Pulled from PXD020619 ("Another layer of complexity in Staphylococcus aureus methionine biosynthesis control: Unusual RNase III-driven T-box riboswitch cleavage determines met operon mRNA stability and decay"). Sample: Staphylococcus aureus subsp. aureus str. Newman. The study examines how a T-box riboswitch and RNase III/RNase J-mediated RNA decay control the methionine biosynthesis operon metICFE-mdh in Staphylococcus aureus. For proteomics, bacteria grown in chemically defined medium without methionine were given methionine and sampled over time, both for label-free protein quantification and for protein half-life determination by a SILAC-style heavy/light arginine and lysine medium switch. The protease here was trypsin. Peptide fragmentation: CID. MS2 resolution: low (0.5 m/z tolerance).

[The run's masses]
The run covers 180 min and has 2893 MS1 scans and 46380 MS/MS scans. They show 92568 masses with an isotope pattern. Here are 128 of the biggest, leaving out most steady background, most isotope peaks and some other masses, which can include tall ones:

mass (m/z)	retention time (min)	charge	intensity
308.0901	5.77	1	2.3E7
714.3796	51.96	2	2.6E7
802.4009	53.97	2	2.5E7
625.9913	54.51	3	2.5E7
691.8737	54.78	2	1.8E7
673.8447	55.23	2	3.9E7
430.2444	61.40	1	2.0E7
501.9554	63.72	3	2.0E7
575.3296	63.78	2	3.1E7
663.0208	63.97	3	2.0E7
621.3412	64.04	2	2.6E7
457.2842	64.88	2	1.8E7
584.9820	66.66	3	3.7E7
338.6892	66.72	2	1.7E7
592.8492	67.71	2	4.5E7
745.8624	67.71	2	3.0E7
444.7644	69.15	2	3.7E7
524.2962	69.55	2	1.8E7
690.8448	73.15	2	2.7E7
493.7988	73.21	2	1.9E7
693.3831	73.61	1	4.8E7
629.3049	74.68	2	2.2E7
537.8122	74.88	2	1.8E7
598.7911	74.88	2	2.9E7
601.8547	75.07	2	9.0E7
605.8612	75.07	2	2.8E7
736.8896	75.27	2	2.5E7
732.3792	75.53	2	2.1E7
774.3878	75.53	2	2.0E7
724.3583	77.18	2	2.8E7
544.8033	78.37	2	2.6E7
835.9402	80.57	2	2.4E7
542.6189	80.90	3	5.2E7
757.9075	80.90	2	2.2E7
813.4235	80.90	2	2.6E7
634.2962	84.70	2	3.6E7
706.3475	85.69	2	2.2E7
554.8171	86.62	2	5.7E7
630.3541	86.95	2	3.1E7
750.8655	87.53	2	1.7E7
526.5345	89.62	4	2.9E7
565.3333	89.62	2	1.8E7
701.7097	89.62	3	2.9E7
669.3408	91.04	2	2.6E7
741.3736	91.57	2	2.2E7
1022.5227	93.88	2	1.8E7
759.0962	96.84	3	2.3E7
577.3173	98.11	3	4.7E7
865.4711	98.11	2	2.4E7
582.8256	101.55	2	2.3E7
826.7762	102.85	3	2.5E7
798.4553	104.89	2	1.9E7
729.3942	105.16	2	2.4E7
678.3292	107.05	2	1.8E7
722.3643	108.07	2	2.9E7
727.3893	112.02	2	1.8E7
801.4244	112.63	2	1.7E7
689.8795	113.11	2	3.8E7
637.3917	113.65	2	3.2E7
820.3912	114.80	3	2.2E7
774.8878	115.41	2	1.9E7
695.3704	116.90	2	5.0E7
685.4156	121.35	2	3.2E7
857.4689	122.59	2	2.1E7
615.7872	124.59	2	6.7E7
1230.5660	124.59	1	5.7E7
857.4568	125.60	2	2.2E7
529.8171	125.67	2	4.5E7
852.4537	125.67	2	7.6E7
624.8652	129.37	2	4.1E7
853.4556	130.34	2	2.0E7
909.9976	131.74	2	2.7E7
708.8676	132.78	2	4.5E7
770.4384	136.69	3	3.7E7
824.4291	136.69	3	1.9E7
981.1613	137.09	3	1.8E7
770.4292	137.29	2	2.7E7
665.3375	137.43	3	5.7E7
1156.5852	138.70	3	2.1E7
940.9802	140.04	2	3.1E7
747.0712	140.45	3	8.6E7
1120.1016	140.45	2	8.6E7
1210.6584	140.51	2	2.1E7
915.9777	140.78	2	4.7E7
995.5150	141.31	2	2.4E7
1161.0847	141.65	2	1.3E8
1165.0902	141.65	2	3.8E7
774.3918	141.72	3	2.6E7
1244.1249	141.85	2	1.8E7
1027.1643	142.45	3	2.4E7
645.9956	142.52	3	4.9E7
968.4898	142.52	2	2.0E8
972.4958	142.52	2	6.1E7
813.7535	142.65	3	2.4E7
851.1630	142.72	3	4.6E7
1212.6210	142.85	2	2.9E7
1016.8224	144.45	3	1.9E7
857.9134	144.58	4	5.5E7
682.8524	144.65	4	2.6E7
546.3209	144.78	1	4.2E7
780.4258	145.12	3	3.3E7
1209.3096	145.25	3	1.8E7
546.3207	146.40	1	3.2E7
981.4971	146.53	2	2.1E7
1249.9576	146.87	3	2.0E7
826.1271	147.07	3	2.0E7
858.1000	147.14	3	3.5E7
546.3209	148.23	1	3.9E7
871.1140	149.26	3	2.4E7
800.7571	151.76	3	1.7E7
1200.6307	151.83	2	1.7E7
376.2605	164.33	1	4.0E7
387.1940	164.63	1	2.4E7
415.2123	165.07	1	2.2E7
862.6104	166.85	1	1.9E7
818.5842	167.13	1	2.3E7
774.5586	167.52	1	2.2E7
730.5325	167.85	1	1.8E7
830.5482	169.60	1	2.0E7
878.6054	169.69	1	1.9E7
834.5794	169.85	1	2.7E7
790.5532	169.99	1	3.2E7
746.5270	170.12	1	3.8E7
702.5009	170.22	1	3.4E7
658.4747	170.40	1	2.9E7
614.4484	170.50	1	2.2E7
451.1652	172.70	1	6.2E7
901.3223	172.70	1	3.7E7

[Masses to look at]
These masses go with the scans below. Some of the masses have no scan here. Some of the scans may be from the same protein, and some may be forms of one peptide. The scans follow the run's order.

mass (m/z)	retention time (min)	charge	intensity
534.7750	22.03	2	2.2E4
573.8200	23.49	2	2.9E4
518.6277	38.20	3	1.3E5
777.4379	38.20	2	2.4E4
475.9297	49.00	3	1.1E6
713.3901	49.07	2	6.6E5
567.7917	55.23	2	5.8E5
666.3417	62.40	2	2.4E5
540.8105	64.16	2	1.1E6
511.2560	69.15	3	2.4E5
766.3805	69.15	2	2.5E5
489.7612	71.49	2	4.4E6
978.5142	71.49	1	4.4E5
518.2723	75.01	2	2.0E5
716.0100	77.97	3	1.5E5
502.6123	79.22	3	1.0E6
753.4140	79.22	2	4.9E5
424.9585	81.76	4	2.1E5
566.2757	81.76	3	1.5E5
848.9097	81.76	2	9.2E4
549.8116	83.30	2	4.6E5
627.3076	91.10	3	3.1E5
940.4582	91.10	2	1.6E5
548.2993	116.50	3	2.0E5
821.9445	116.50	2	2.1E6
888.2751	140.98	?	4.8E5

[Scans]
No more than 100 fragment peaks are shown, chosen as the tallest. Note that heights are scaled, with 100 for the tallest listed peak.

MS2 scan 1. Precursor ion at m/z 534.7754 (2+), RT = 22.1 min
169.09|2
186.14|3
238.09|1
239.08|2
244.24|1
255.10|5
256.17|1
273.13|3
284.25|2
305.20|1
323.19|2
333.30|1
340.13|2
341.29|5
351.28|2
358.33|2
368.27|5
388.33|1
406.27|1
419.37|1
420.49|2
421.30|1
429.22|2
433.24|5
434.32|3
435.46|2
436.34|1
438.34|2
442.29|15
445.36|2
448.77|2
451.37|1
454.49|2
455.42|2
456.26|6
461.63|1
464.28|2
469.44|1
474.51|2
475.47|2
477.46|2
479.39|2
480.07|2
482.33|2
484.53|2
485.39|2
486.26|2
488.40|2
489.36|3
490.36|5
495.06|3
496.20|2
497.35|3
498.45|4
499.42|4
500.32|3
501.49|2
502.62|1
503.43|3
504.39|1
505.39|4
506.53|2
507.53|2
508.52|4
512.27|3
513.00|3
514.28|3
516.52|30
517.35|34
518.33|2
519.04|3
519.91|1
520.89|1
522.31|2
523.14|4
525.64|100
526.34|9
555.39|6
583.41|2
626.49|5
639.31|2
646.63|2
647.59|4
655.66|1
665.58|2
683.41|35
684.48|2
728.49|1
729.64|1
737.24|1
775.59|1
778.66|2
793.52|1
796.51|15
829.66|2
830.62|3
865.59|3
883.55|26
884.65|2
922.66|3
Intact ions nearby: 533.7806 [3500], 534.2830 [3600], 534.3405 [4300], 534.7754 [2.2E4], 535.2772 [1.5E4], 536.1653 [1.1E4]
Match: GQSLGAVDGHK
Conf.: firm
Alternatives: none
Peak labels: b2 = 186.14, b3-H2O = 255.10, b3 = 273.13, y3 = 341.29, b4-H2O = 368.27, y9²⁺ = 442.29, y4 = 456.26, b6 = 514.28, precursor-H2O²⁺ = 525.64, y5 = 555.39, y6 = 626.49, y7 = 683.41, y7 iso1 = 684.48, y8 = 796.51, y9-H2O = 865.59, y9 = 883.55, y9 iso1 = 884.65, b10 = 922.66

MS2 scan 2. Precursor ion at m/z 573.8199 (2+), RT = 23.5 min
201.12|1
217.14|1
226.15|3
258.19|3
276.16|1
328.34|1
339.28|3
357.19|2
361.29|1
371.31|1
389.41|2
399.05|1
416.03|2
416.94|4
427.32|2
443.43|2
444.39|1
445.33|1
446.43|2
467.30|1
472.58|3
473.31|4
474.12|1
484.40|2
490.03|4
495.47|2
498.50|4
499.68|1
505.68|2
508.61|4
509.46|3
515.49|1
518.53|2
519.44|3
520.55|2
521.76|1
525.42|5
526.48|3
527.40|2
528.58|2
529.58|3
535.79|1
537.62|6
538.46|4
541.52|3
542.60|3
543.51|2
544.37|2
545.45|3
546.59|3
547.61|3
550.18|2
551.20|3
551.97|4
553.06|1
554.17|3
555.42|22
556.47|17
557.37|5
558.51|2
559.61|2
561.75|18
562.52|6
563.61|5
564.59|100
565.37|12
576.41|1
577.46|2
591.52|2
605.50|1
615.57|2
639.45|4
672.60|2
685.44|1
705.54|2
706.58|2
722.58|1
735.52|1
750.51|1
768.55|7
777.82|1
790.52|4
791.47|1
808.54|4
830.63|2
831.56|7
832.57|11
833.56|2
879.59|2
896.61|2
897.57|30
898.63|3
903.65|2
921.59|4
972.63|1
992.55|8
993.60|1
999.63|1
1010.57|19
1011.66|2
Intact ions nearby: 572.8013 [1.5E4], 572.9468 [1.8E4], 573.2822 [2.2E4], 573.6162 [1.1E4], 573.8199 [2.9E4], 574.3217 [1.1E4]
Match: K(+8)IEENGELAK(+8)
Conf.: firm
Alternatives: none
Peak labels: y3 = 339.28, y5 = 525.42, precursor-H2O²⁺ = 564.59, y6 = 639.45, y7 = 768.55, b7-H2O = 790.52, b7 = 808.54, y8-H2O = 879.59, y8 = 897.57, y8 iso1 = 898.63, b8 = 921.59, b9 = 992.55, y9 = 1010.57, y9 iso1 = 1011.66

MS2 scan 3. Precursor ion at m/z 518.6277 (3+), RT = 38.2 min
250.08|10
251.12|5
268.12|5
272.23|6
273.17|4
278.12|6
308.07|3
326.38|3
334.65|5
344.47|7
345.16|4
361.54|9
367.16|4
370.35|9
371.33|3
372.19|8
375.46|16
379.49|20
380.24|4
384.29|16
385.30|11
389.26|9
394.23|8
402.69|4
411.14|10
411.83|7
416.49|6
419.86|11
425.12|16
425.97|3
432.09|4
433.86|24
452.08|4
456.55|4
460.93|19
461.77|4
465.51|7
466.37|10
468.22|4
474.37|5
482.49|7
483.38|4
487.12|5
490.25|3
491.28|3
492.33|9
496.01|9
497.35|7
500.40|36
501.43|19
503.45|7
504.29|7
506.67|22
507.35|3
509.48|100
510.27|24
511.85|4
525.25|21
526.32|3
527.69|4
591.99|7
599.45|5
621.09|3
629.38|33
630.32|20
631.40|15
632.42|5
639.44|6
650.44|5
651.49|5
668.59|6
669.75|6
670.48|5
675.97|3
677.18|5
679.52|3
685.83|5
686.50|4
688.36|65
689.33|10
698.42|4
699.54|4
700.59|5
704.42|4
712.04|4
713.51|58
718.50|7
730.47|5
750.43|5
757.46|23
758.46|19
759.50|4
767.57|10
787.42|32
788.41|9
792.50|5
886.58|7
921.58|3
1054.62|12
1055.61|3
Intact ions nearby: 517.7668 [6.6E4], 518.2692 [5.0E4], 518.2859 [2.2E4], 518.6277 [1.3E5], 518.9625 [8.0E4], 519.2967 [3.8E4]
Match: KSGKVPAVVYGYGTK
Conf.: firm
Alternatives: none
Peak labels: b8-H2O²⁺ = 375.46, b8²⁺ or b4-NH3 = 384.29, y7²⁺ = 394.23, b9²⁺ = 433.86, y4 = 468.22, b5 = 500.40, y5 = 525.25, y5 iso1 = 526.32, y6 = 688.36, y6 iso1 = 689.33, y14²⁺ = 713.51, b8 = 767.57, y7 = 787.42, y7 iso1 = 788.41, y8 = 886.58, y10 = 1054.62, y10 iso1 = 1055.61

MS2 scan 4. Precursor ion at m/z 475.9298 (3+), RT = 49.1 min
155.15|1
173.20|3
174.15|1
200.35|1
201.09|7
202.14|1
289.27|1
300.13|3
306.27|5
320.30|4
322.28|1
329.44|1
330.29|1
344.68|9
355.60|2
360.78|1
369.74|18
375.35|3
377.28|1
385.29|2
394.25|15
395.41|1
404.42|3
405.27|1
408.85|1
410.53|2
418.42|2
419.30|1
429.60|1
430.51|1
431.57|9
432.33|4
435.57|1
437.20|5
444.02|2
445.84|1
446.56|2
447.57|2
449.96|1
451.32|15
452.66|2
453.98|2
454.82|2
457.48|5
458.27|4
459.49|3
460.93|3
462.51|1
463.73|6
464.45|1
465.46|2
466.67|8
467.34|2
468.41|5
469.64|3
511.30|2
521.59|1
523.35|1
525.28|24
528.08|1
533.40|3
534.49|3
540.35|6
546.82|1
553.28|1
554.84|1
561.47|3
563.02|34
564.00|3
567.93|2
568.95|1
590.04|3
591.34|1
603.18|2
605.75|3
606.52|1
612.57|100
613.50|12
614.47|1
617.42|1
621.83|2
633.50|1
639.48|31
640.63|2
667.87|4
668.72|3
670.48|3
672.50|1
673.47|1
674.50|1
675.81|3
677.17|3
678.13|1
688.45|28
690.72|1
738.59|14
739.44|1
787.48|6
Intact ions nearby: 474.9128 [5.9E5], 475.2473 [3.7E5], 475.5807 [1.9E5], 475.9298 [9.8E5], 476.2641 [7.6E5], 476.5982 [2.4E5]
Against scan 3, the neutral mass is about 128.09 Da lighter. Recurring here: that scan's y4, y5, y6, y7 and y7²⁺. Moved by the same mass, divided by the ion's charge: scan 3's b8 to 639.48 (b7 here), b9²⁺ to 369.74 (b8²⁺ here).
Match: SGKVPAVVYGYGTK
Conf.: firm
Alternatives: none
Peak labels: b7²⁺ = 320.30, y6²⁺ = 344.68, b8²⁺ = 369.74, y7²⁺ = 394.25, y8²⁺ = 444.02, y4 = 468.41, y5 = 525.28, b6 = 540.35, b11²⁺ = 561.47, b12²⁺ = 590.04, b7 = 639.48, b7 iso1 = 640.63, y6 = 688.45, b8 = 738.59, b8 iso1 = 739.44, y7 = 787.48

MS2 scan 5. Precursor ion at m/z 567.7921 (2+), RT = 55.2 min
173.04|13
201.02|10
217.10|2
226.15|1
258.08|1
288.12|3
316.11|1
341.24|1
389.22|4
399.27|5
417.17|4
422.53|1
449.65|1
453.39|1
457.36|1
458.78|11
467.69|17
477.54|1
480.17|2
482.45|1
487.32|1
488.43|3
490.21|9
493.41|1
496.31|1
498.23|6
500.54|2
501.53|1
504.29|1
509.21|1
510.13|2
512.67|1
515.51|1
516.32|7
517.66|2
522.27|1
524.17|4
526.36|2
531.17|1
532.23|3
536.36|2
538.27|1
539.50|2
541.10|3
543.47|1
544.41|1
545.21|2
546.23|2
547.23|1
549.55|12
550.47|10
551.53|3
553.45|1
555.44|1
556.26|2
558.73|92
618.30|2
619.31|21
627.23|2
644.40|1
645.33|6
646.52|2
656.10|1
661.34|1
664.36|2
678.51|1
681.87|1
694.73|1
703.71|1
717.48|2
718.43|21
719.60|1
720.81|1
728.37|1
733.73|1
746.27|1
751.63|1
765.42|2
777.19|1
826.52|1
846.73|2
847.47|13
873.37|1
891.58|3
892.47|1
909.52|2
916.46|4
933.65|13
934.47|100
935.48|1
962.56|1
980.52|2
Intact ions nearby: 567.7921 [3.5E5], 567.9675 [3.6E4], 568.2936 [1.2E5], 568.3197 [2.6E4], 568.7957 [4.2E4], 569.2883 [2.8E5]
Match: SLSEVETYAK(+8)
Conf.: firm
Alternatives: none
Peak labels: a2 = 173.04, b2 = 201.02, b3 = 288.12, b4-H2O = 399.27, b4 = 417.17, y8-H2O²⁺ = 458.78, y8²⁺ = 467.69, y4 = 490.21, b5-H2O = 498.23, b5 = 516.32, precursor-H2O²⁺ = 558.73, y5 = 619.31, b6-H2O = 627.23, b6 = 645.33, b6 iso1 = 646.52, y6 = 718.43, y6 iso1 = 719.60, y7 = 847.47, y8-H2O = 916.46, y8 = 934.47, y8 iso1 = 935.48, b9 = 980.52

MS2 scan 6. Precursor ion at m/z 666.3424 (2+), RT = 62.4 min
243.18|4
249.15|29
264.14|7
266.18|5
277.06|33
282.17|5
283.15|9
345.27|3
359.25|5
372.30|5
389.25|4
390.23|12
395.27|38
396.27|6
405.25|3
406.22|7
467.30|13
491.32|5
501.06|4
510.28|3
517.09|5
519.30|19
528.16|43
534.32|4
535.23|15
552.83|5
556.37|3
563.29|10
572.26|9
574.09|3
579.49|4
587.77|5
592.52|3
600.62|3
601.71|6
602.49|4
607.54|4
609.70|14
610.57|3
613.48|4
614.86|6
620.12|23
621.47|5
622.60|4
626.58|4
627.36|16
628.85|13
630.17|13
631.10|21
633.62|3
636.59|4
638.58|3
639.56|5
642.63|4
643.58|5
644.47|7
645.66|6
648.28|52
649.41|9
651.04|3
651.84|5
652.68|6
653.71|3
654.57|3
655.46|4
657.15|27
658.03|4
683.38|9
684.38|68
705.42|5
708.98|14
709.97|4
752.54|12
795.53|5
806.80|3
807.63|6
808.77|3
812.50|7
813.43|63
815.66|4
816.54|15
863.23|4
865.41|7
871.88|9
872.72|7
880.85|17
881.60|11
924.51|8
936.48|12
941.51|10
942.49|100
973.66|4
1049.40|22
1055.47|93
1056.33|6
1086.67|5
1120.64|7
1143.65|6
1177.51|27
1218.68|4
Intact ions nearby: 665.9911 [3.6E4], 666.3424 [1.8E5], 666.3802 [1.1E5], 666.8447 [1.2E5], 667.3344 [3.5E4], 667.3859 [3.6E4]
Match: LYIEEGC(cam)AIQK(+8)
Conf.: firm
Alternatives: none
Peak labels: a2 = 249.15, y2-NH3 = 266.18, b2 = 277.06, y2 = 283.15, b3-H2O = 372.30, b3 = 390.23, y3 = 396.27, y4 = 467.30, a4 = 491.32, b4 = 519.30, y9²⁺ = 528.16, y10²⁺ = 609.70, y5 = 627.36, b5 = 648.28, b5 iso1 = 649.41, precursor-H2O²⁺ = 657.15, y6 = 684.38, b6 = 705.42, y7 = 813.43, b7 = 865.41, y8-H2O = 924.51, b8 = 936.48, y8 = 942.49, b9 = 1049.40, y9 = 1055.47, y9 iso1 = 1056.33, b10 = 1177.51, y10 = 1218.68

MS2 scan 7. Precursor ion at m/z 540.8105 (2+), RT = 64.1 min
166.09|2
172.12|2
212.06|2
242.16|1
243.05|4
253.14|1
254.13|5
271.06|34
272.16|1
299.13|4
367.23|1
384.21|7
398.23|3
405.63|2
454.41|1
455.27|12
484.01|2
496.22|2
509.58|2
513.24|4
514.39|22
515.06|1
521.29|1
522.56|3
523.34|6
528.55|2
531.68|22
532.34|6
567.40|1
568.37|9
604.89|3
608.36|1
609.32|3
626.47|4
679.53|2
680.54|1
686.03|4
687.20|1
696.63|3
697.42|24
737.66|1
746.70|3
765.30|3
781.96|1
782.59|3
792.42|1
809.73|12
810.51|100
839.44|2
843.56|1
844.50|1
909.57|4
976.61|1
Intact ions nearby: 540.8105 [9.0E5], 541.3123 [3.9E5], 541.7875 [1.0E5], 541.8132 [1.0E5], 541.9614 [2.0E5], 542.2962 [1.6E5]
Match: NGVIELGVGSK(+8)
Conf.: firm
Alternatives: none
Peak labels: b2 = 172.12, y2 = 242.16, a3 = 243.05, b3-NH3 = 254.13, b3 = 271.06, y3 = 299.13, b4 = 384.21, y4 = 398.23, y5 = 455.27, b5-NH3 = 496.22, b5 = 513.24, precursor-H2O²⁺ = 531.68, y6 = 568.37, b6-NH3 = 609.32, b6 = 626.47, y7 = 697.42, b8 = 782.59, y8 = 810.51, b9 = 839.44

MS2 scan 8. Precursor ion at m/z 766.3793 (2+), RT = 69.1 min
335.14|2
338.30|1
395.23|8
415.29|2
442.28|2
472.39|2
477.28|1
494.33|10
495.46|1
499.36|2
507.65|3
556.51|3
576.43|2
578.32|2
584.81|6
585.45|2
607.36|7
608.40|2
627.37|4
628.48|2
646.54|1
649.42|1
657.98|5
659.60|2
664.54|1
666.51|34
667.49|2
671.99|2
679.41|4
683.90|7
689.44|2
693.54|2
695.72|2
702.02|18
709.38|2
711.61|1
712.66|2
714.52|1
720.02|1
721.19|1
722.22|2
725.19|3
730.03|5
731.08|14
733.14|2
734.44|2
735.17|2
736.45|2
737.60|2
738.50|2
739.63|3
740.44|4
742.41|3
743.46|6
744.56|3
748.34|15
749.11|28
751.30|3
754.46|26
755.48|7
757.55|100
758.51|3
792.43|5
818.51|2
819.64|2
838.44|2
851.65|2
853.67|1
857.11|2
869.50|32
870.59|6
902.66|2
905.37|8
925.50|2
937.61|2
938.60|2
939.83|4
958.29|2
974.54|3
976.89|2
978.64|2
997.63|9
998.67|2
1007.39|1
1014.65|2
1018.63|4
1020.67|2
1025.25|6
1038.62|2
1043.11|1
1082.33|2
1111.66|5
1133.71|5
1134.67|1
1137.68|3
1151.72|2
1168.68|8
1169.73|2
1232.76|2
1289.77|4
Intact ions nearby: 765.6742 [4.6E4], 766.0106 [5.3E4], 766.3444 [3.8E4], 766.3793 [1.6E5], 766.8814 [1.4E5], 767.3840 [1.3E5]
Match: EAYGNKDFIVGYR
Conf.: firm
Alternatives: none
Peak labels: y3 = 395.23, y4 = 494.33, y4 iso1 = 495.46, y10²⁺ = 584.81, y5 = 607.36, y5 iso1 = 608.40, y11²⁺ = 666.51, y12²⁺ = 702.02, y6 = 754.46, y6 iso1 = 755.48, precursor-H2O²⁺ = 757.55, y7 = 869.50, y7 iso1 = 870.59, b8 = 925.50, y8 = 997.63, y8 iso1 = 998.67, y9 = 1111.66, b10 = 1137.68, y10 = 1168.68, y10 iso1 = 1169.73

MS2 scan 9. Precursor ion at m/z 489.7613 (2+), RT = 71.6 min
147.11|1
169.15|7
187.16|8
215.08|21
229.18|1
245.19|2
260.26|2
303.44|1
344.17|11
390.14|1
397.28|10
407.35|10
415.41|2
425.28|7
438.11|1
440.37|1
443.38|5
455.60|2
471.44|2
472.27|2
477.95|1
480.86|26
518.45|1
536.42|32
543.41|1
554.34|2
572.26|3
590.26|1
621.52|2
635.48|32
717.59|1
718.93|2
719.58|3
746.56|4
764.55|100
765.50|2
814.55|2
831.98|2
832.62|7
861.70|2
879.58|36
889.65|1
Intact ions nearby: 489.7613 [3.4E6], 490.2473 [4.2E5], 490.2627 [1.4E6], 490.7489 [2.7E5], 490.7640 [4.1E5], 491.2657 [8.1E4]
Match: VDEVEFIK
Conf.: firm
Alternatives: none
Peak labels: a2 = 187.16, b2 = 215.08, b3 = 344.17, y3 = 407.35, b4-H2O = 425.28, b4 = 443.38, precursor-H2O²⁺ = 480.86, y4 = 536.42, b5 = 572.26, y5 = 635.48, b6 = 719.58, y6-H2O = 746.56, y6 = 764.55, y6 iso1 = 765.50, b7 = 832.62, y7-H2O = 861.70, y7 = 879.58

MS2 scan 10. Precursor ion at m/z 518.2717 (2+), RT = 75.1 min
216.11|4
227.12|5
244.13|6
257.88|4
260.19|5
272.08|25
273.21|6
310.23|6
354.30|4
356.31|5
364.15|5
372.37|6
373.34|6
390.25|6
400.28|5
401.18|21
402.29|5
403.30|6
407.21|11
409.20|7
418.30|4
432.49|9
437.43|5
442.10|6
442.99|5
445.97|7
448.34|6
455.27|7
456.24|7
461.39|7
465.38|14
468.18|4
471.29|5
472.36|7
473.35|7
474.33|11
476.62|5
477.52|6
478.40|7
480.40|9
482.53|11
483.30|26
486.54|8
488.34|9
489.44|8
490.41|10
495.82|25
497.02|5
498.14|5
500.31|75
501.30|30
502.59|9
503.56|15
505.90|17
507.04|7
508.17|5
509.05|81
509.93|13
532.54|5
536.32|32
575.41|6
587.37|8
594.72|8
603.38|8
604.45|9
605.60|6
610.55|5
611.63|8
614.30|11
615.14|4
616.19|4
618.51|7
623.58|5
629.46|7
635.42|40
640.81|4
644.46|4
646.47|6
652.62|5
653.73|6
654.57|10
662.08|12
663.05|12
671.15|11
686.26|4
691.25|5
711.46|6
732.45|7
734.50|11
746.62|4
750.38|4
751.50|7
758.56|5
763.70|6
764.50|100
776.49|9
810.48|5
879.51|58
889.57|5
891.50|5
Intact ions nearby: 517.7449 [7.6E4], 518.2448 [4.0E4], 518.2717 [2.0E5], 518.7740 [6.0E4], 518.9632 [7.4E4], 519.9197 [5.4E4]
Against scan 9, this peptide measures about 57.02 Da heavier. Recurring here: scan 9's y3, y4, y5, y6 and y7. Moved by the same mass: scan 9's b2 to 272.08, b3 to 401.18, b4 to 500.31, b6 to 776.49.
Match: (cam)-VDEVEFIK
Conf.: good
Alternatives: none
Peak labels: a2 = 244.13, y2 = 260.19, b2 = 272.08, y3-NH3 = 390.25, b3 = 401.18, b3 iso1 = 402.29, y3 = 407.21, b4 = 500.31, b4 iso1 = 501.30, precursor-H2O²⁺ = 509.05, y4 = 536.32, y5 = 635.42, y6 = 764.50, b6 = 776.49, y7 = 879.51

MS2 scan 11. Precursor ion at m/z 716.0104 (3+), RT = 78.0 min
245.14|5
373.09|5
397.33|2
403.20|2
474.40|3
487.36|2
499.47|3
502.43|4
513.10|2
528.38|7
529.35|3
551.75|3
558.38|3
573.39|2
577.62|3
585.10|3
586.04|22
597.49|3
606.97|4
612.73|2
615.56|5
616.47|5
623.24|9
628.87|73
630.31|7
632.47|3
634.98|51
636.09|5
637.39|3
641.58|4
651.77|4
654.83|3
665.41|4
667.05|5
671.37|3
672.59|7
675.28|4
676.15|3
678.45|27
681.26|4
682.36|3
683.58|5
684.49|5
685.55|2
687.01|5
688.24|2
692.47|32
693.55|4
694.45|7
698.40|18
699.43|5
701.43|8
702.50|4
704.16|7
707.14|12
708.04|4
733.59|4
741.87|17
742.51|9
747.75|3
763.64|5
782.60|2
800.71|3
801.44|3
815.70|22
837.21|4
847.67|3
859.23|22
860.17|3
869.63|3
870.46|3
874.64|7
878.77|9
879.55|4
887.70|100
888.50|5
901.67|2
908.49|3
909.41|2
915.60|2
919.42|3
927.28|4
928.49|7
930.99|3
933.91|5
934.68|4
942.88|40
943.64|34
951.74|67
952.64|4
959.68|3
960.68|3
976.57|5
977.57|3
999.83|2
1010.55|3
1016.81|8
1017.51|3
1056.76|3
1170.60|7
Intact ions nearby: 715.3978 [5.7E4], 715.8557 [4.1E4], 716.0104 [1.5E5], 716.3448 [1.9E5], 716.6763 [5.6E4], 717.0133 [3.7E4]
Match: IMQGSFVNVN(deam)GHQC(cam)EVIGR
Conf.: fair
Alternatives: IMQGSFVNVNGHQ(deam)C(cam)EVIGR (speculative); IMQGSFVN(deam)VNGHQC(cam)EVIGR (speculative)
Too few site-determining ions to place the modification firmly.
Peak labels (best match): b2 = 245.14, y5 = 573.39, y10²⁺ = 586.04, y18³⁺ = 678.45, y12²⁺ = 692.47, b13-H2O²⁺ = 698.40, b13²⁺ = 707.14, y13²⁺ = 741.87, y14²⁺ = 815.70, y15²⁺ = 859.23, y16-H2O²⁺ or y16-NH3²⁺ = 878.77, y16²⁺ = 887.70, y17²⁺ = 951.74, b9 = 976.57, b9 iso1 = 977.57, y18²⁺ = 1016.81, y10 = 1170.60

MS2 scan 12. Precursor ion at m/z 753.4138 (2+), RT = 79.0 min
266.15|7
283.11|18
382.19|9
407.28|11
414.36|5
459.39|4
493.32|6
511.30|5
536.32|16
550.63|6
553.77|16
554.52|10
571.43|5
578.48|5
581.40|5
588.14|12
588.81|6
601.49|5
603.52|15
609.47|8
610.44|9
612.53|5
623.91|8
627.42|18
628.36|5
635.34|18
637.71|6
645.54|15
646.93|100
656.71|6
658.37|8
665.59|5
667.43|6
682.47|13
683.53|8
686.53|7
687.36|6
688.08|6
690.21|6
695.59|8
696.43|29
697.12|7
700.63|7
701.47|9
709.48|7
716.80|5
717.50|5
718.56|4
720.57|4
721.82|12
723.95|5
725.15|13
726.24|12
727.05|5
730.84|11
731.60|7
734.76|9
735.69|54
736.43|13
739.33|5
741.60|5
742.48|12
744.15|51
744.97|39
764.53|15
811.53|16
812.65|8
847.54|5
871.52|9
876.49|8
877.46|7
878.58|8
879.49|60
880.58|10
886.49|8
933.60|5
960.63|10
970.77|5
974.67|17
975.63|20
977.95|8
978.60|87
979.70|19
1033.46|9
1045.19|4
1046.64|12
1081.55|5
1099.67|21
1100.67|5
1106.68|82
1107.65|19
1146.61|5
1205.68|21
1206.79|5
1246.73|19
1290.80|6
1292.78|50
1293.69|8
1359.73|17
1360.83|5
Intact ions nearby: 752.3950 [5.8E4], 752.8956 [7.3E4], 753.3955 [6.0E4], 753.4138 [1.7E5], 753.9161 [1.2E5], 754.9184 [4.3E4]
Compared with scan 10, the neutral mass is about 470.28 Da heavier. Shared peaks include that scan's y3, y4, y5, y6 and y7. Moved by the same mass: that scan's b2 to 742.48 (b7 here), b3 to 871.52 (b8 here), b6 to 1246.73 (b11 here).
Match: NVSVKVDEVEFIK
Conf.: firm
Alternatives: none
Peak labels: b3-H2O = 283.11, b4-H2O = 382.19, y3 = 407.28, b5-NH3 = 511.30, y4 = 536.32, y9²⁺ = 553.77, y10²⁺ = 603.52, b6-H2O = 609.47, b6-NH3 = 610.44, b6 = 627.42, b6 iso1 = 628.36, y5 = 635.34, y11²⁺ = 646.93, y12²⁺ = 696.43, b7 = 742.48, precursor-H2O²⁺ = 744.15, y6 = 764.53, b8 = 871.52, y7 = 879.49, y7 iso1 = 880.58, y8 = 978.60, y8 iso1 = 979.70, b10-H2O = 1081.55, b10 = 1099.67, b10 iso1 = 1100.67, y9 = 1106.68, y9 iso1 = 1107.65, y10 = 1205.68, y10 iso1 = 1206.79, b11 = 1246.73, y11 = 1292.78, y11 iso1 = 1293.69, b12 = 1359.73, b12 iso1 = 1360.83

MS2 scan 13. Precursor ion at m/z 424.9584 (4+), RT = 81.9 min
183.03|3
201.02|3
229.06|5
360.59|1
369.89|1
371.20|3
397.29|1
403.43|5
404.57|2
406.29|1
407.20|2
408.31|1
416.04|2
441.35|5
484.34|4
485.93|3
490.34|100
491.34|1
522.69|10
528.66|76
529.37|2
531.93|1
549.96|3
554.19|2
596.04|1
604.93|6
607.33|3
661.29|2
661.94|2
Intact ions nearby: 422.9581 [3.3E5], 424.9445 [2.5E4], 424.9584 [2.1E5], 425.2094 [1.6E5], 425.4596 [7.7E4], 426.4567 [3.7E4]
Match: MDRSSAATTGSAC(cam)LIR
Conf.: good
Alternatives: none
Peak labels: b2-H2O = 229.06, y15³⁺ = 522.69

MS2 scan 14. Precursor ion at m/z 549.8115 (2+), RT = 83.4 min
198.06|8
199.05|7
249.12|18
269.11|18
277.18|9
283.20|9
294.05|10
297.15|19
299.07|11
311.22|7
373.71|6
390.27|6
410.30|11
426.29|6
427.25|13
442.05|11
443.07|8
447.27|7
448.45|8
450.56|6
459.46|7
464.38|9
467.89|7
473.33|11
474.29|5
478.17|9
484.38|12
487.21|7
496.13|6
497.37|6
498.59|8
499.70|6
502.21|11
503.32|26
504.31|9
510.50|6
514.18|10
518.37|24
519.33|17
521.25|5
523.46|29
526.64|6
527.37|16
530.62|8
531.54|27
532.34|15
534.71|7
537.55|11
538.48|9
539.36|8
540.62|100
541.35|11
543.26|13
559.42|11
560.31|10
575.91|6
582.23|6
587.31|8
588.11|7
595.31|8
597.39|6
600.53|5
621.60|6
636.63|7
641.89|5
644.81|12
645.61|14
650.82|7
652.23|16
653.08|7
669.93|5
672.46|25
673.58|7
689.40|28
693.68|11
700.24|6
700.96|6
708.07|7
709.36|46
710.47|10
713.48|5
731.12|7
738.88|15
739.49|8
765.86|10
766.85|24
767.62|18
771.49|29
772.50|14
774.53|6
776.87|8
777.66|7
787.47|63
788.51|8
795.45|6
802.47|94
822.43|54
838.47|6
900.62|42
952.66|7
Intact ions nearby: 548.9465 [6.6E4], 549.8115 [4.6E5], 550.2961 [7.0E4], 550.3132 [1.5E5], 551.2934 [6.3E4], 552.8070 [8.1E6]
Match: (+26)-NGVIELGVGSK
Conf.: good
Alternatives: none
Peak labels: b2 = 198.06, a3 = 269.11, b3 = 297.15, y4 = 390.27, b4 = 410.30, y5 = 447.27, b5-H2O = 521.25, precursor-H2O²⁺ = 540.62, y6-NH3 = 543.26, y6 = 560.31, y7 = 689.40, b7 = 709.36, b7 iso1 = 710.47, y8 = 802.47

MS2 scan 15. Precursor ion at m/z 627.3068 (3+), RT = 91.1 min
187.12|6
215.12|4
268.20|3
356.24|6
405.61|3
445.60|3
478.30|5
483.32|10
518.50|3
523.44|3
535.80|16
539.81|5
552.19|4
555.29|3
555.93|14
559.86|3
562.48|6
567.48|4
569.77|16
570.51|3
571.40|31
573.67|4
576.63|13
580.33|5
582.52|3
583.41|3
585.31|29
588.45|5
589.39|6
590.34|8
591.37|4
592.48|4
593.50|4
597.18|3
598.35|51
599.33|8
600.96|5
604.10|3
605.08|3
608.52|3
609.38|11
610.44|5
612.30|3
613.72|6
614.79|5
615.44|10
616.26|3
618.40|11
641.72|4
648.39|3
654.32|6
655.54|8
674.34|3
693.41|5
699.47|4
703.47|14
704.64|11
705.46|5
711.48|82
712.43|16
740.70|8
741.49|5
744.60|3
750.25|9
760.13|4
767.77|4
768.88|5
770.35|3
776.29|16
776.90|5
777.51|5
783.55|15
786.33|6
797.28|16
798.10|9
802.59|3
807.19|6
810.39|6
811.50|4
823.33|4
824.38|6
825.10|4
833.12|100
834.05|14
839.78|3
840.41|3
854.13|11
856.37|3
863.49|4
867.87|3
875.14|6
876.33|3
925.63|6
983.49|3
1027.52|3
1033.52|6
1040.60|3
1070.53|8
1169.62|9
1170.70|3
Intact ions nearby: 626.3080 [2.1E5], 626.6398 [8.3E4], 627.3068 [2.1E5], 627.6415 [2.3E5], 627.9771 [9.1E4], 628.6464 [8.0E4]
Match: MK(+8)EQEWDDVIDTNLK(+8)
Conf.: firm
Alternatives: none
Peak labels: y4 = 483.32, b8²⁺ = 535.80, b9²⁺ = 585.31, y5 = 598.35, y5 iso1 = 599.33, b5 = 654.32, y6 = 711.48, y6 iso1 = 712.43, b12²⁺ = 750.25, y7 = 810.39, y7 iso1 = 811.50, b6 = 840.41, y8 = 925.63, y9 = 1040.60, b8 = 1070.53, b9 = 1169.62, b9 iso1 = 1170.70

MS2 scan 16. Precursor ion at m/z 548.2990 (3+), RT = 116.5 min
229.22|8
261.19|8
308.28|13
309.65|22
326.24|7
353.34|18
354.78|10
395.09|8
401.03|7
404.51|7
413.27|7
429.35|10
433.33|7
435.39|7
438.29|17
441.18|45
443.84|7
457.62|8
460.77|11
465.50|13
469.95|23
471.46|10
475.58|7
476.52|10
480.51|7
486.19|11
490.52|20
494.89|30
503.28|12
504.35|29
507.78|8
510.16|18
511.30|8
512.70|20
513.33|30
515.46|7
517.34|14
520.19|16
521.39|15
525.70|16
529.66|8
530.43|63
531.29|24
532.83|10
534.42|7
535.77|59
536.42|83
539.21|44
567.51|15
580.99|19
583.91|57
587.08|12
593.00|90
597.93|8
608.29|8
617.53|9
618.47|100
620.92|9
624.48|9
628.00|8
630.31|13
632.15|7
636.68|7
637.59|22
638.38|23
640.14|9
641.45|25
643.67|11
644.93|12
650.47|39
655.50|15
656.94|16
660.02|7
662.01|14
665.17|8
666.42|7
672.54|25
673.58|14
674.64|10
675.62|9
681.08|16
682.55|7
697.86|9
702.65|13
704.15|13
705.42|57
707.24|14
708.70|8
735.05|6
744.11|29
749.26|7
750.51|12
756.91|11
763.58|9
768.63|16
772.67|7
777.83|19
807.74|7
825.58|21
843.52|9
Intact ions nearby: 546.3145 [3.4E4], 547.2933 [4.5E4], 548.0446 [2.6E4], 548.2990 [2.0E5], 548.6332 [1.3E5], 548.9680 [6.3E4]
Match: ETIDPVIGLSPFQAR
Conf.: firm
Alternatives: none
Peak labels: y2-NH3 = 229.22, b3-H2O = 326.24, b9²⁺ = 469.95, y9²⁺ = 494.89, b10²⁺ = 513.33, y11²⁺ = 593.00, y5 = 618.47, y12²⁺ = 650.47, b6 = 655.50, y6 = 705.42, y13²⁺ = 707.24, b14²⁺ = 735.05, b7 = 768.63, b8 = 825.58

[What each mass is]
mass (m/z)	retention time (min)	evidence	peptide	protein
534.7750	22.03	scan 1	GQSLGAVDGHK	rnr
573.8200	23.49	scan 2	K(+8)IEENGELAK(+8)	Amino acid ABC transporter, amino acid-binding protein (A0A0H3KAB2)
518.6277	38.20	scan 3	KSGKVPAVVYGYGTK	rplY
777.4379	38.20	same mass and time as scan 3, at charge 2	KSGKVPAVVYGYGTK	rplY
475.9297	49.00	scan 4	SGKVPAVVYGYGTK	rplY
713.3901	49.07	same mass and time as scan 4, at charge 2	SGKVPAVVYGYGTK	rplY
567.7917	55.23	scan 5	SLSEVETYAK(+8)	sucC
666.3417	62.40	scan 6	LYIEEGC(cam)AIQK(+8)	sucC
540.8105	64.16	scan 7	NGVIELGVGSK(+8)	rplY
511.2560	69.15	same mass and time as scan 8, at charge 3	EAYGNKDFIVGYR	NADH-dependent flavin oxidoreductase (A0A0H3KBS1)
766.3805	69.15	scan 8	EAYGNKDFIVGYR	NADH-dependent flavin oxidoreductase (A0A0H3KBS1)
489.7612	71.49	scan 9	VDEVEFIK	rplY
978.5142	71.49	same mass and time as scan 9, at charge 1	VDEVEFIK	rplY
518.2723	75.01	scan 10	(cam)-VDEVEFIK	rplY
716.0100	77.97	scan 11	IMQGSFVNVN(deam)GHQC(cam)EVIGR (site uncertain)	alr (or a close relative)
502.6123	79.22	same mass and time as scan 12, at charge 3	NVSVKVDEVEFIK	rplY
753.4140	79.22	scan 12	NVSVKVDEVEFIK	rplY
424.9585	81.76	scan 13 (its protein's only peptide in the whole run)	MDRSSAATTGSAC(cam)LIR	Uncharacterized protein (A0AA40JPZ3) (rests on one peptide)
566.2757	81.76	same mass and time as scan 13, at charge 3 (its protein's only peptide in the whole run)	MDRSSAATTGSAC(cam)LIR	Uncharacterized protein (A0AA40JPZ3) (rests on one peptide)
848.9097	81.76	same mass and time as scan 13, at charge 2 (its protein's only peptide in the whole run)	MDRSSAATTGSAC(cam)LIR	Uncharacterized protein (A0AA40JPZ3) (rests on one peptide)
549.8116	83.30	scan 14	(+26)-NGVIELGVGSK	rplY
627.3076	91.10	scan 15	MK(+8)EQEWDDVIDTNLK(+8)	fabG
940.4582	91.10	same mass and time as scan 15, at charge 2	MK(+8)EQEWDDVIDTNLK(+8)	fabG
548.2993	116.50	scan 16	ETIDPVIGLSPFQAR	sucC
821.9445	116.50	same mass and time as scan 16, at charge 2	ETIDPVIGLSPFQAR	sucC
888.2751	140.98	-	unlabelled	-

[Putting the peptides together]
- Scans 3, 4, 7, 9, 10, 12 and 14: 5 peptides of Large ribosomal subunit protein bL25 (rplY, Q99WA2). These scans cover residues 23-50 and 58-68 of its 217 residues.
- Scans 5, 6 and 16: 3 peptides of Succinate--CoA ligase [ADP-forming] subunit beta (sucC, A6QGE5). These scans cover residues 65-74, 96-106 and 147-161 of its 388 residues.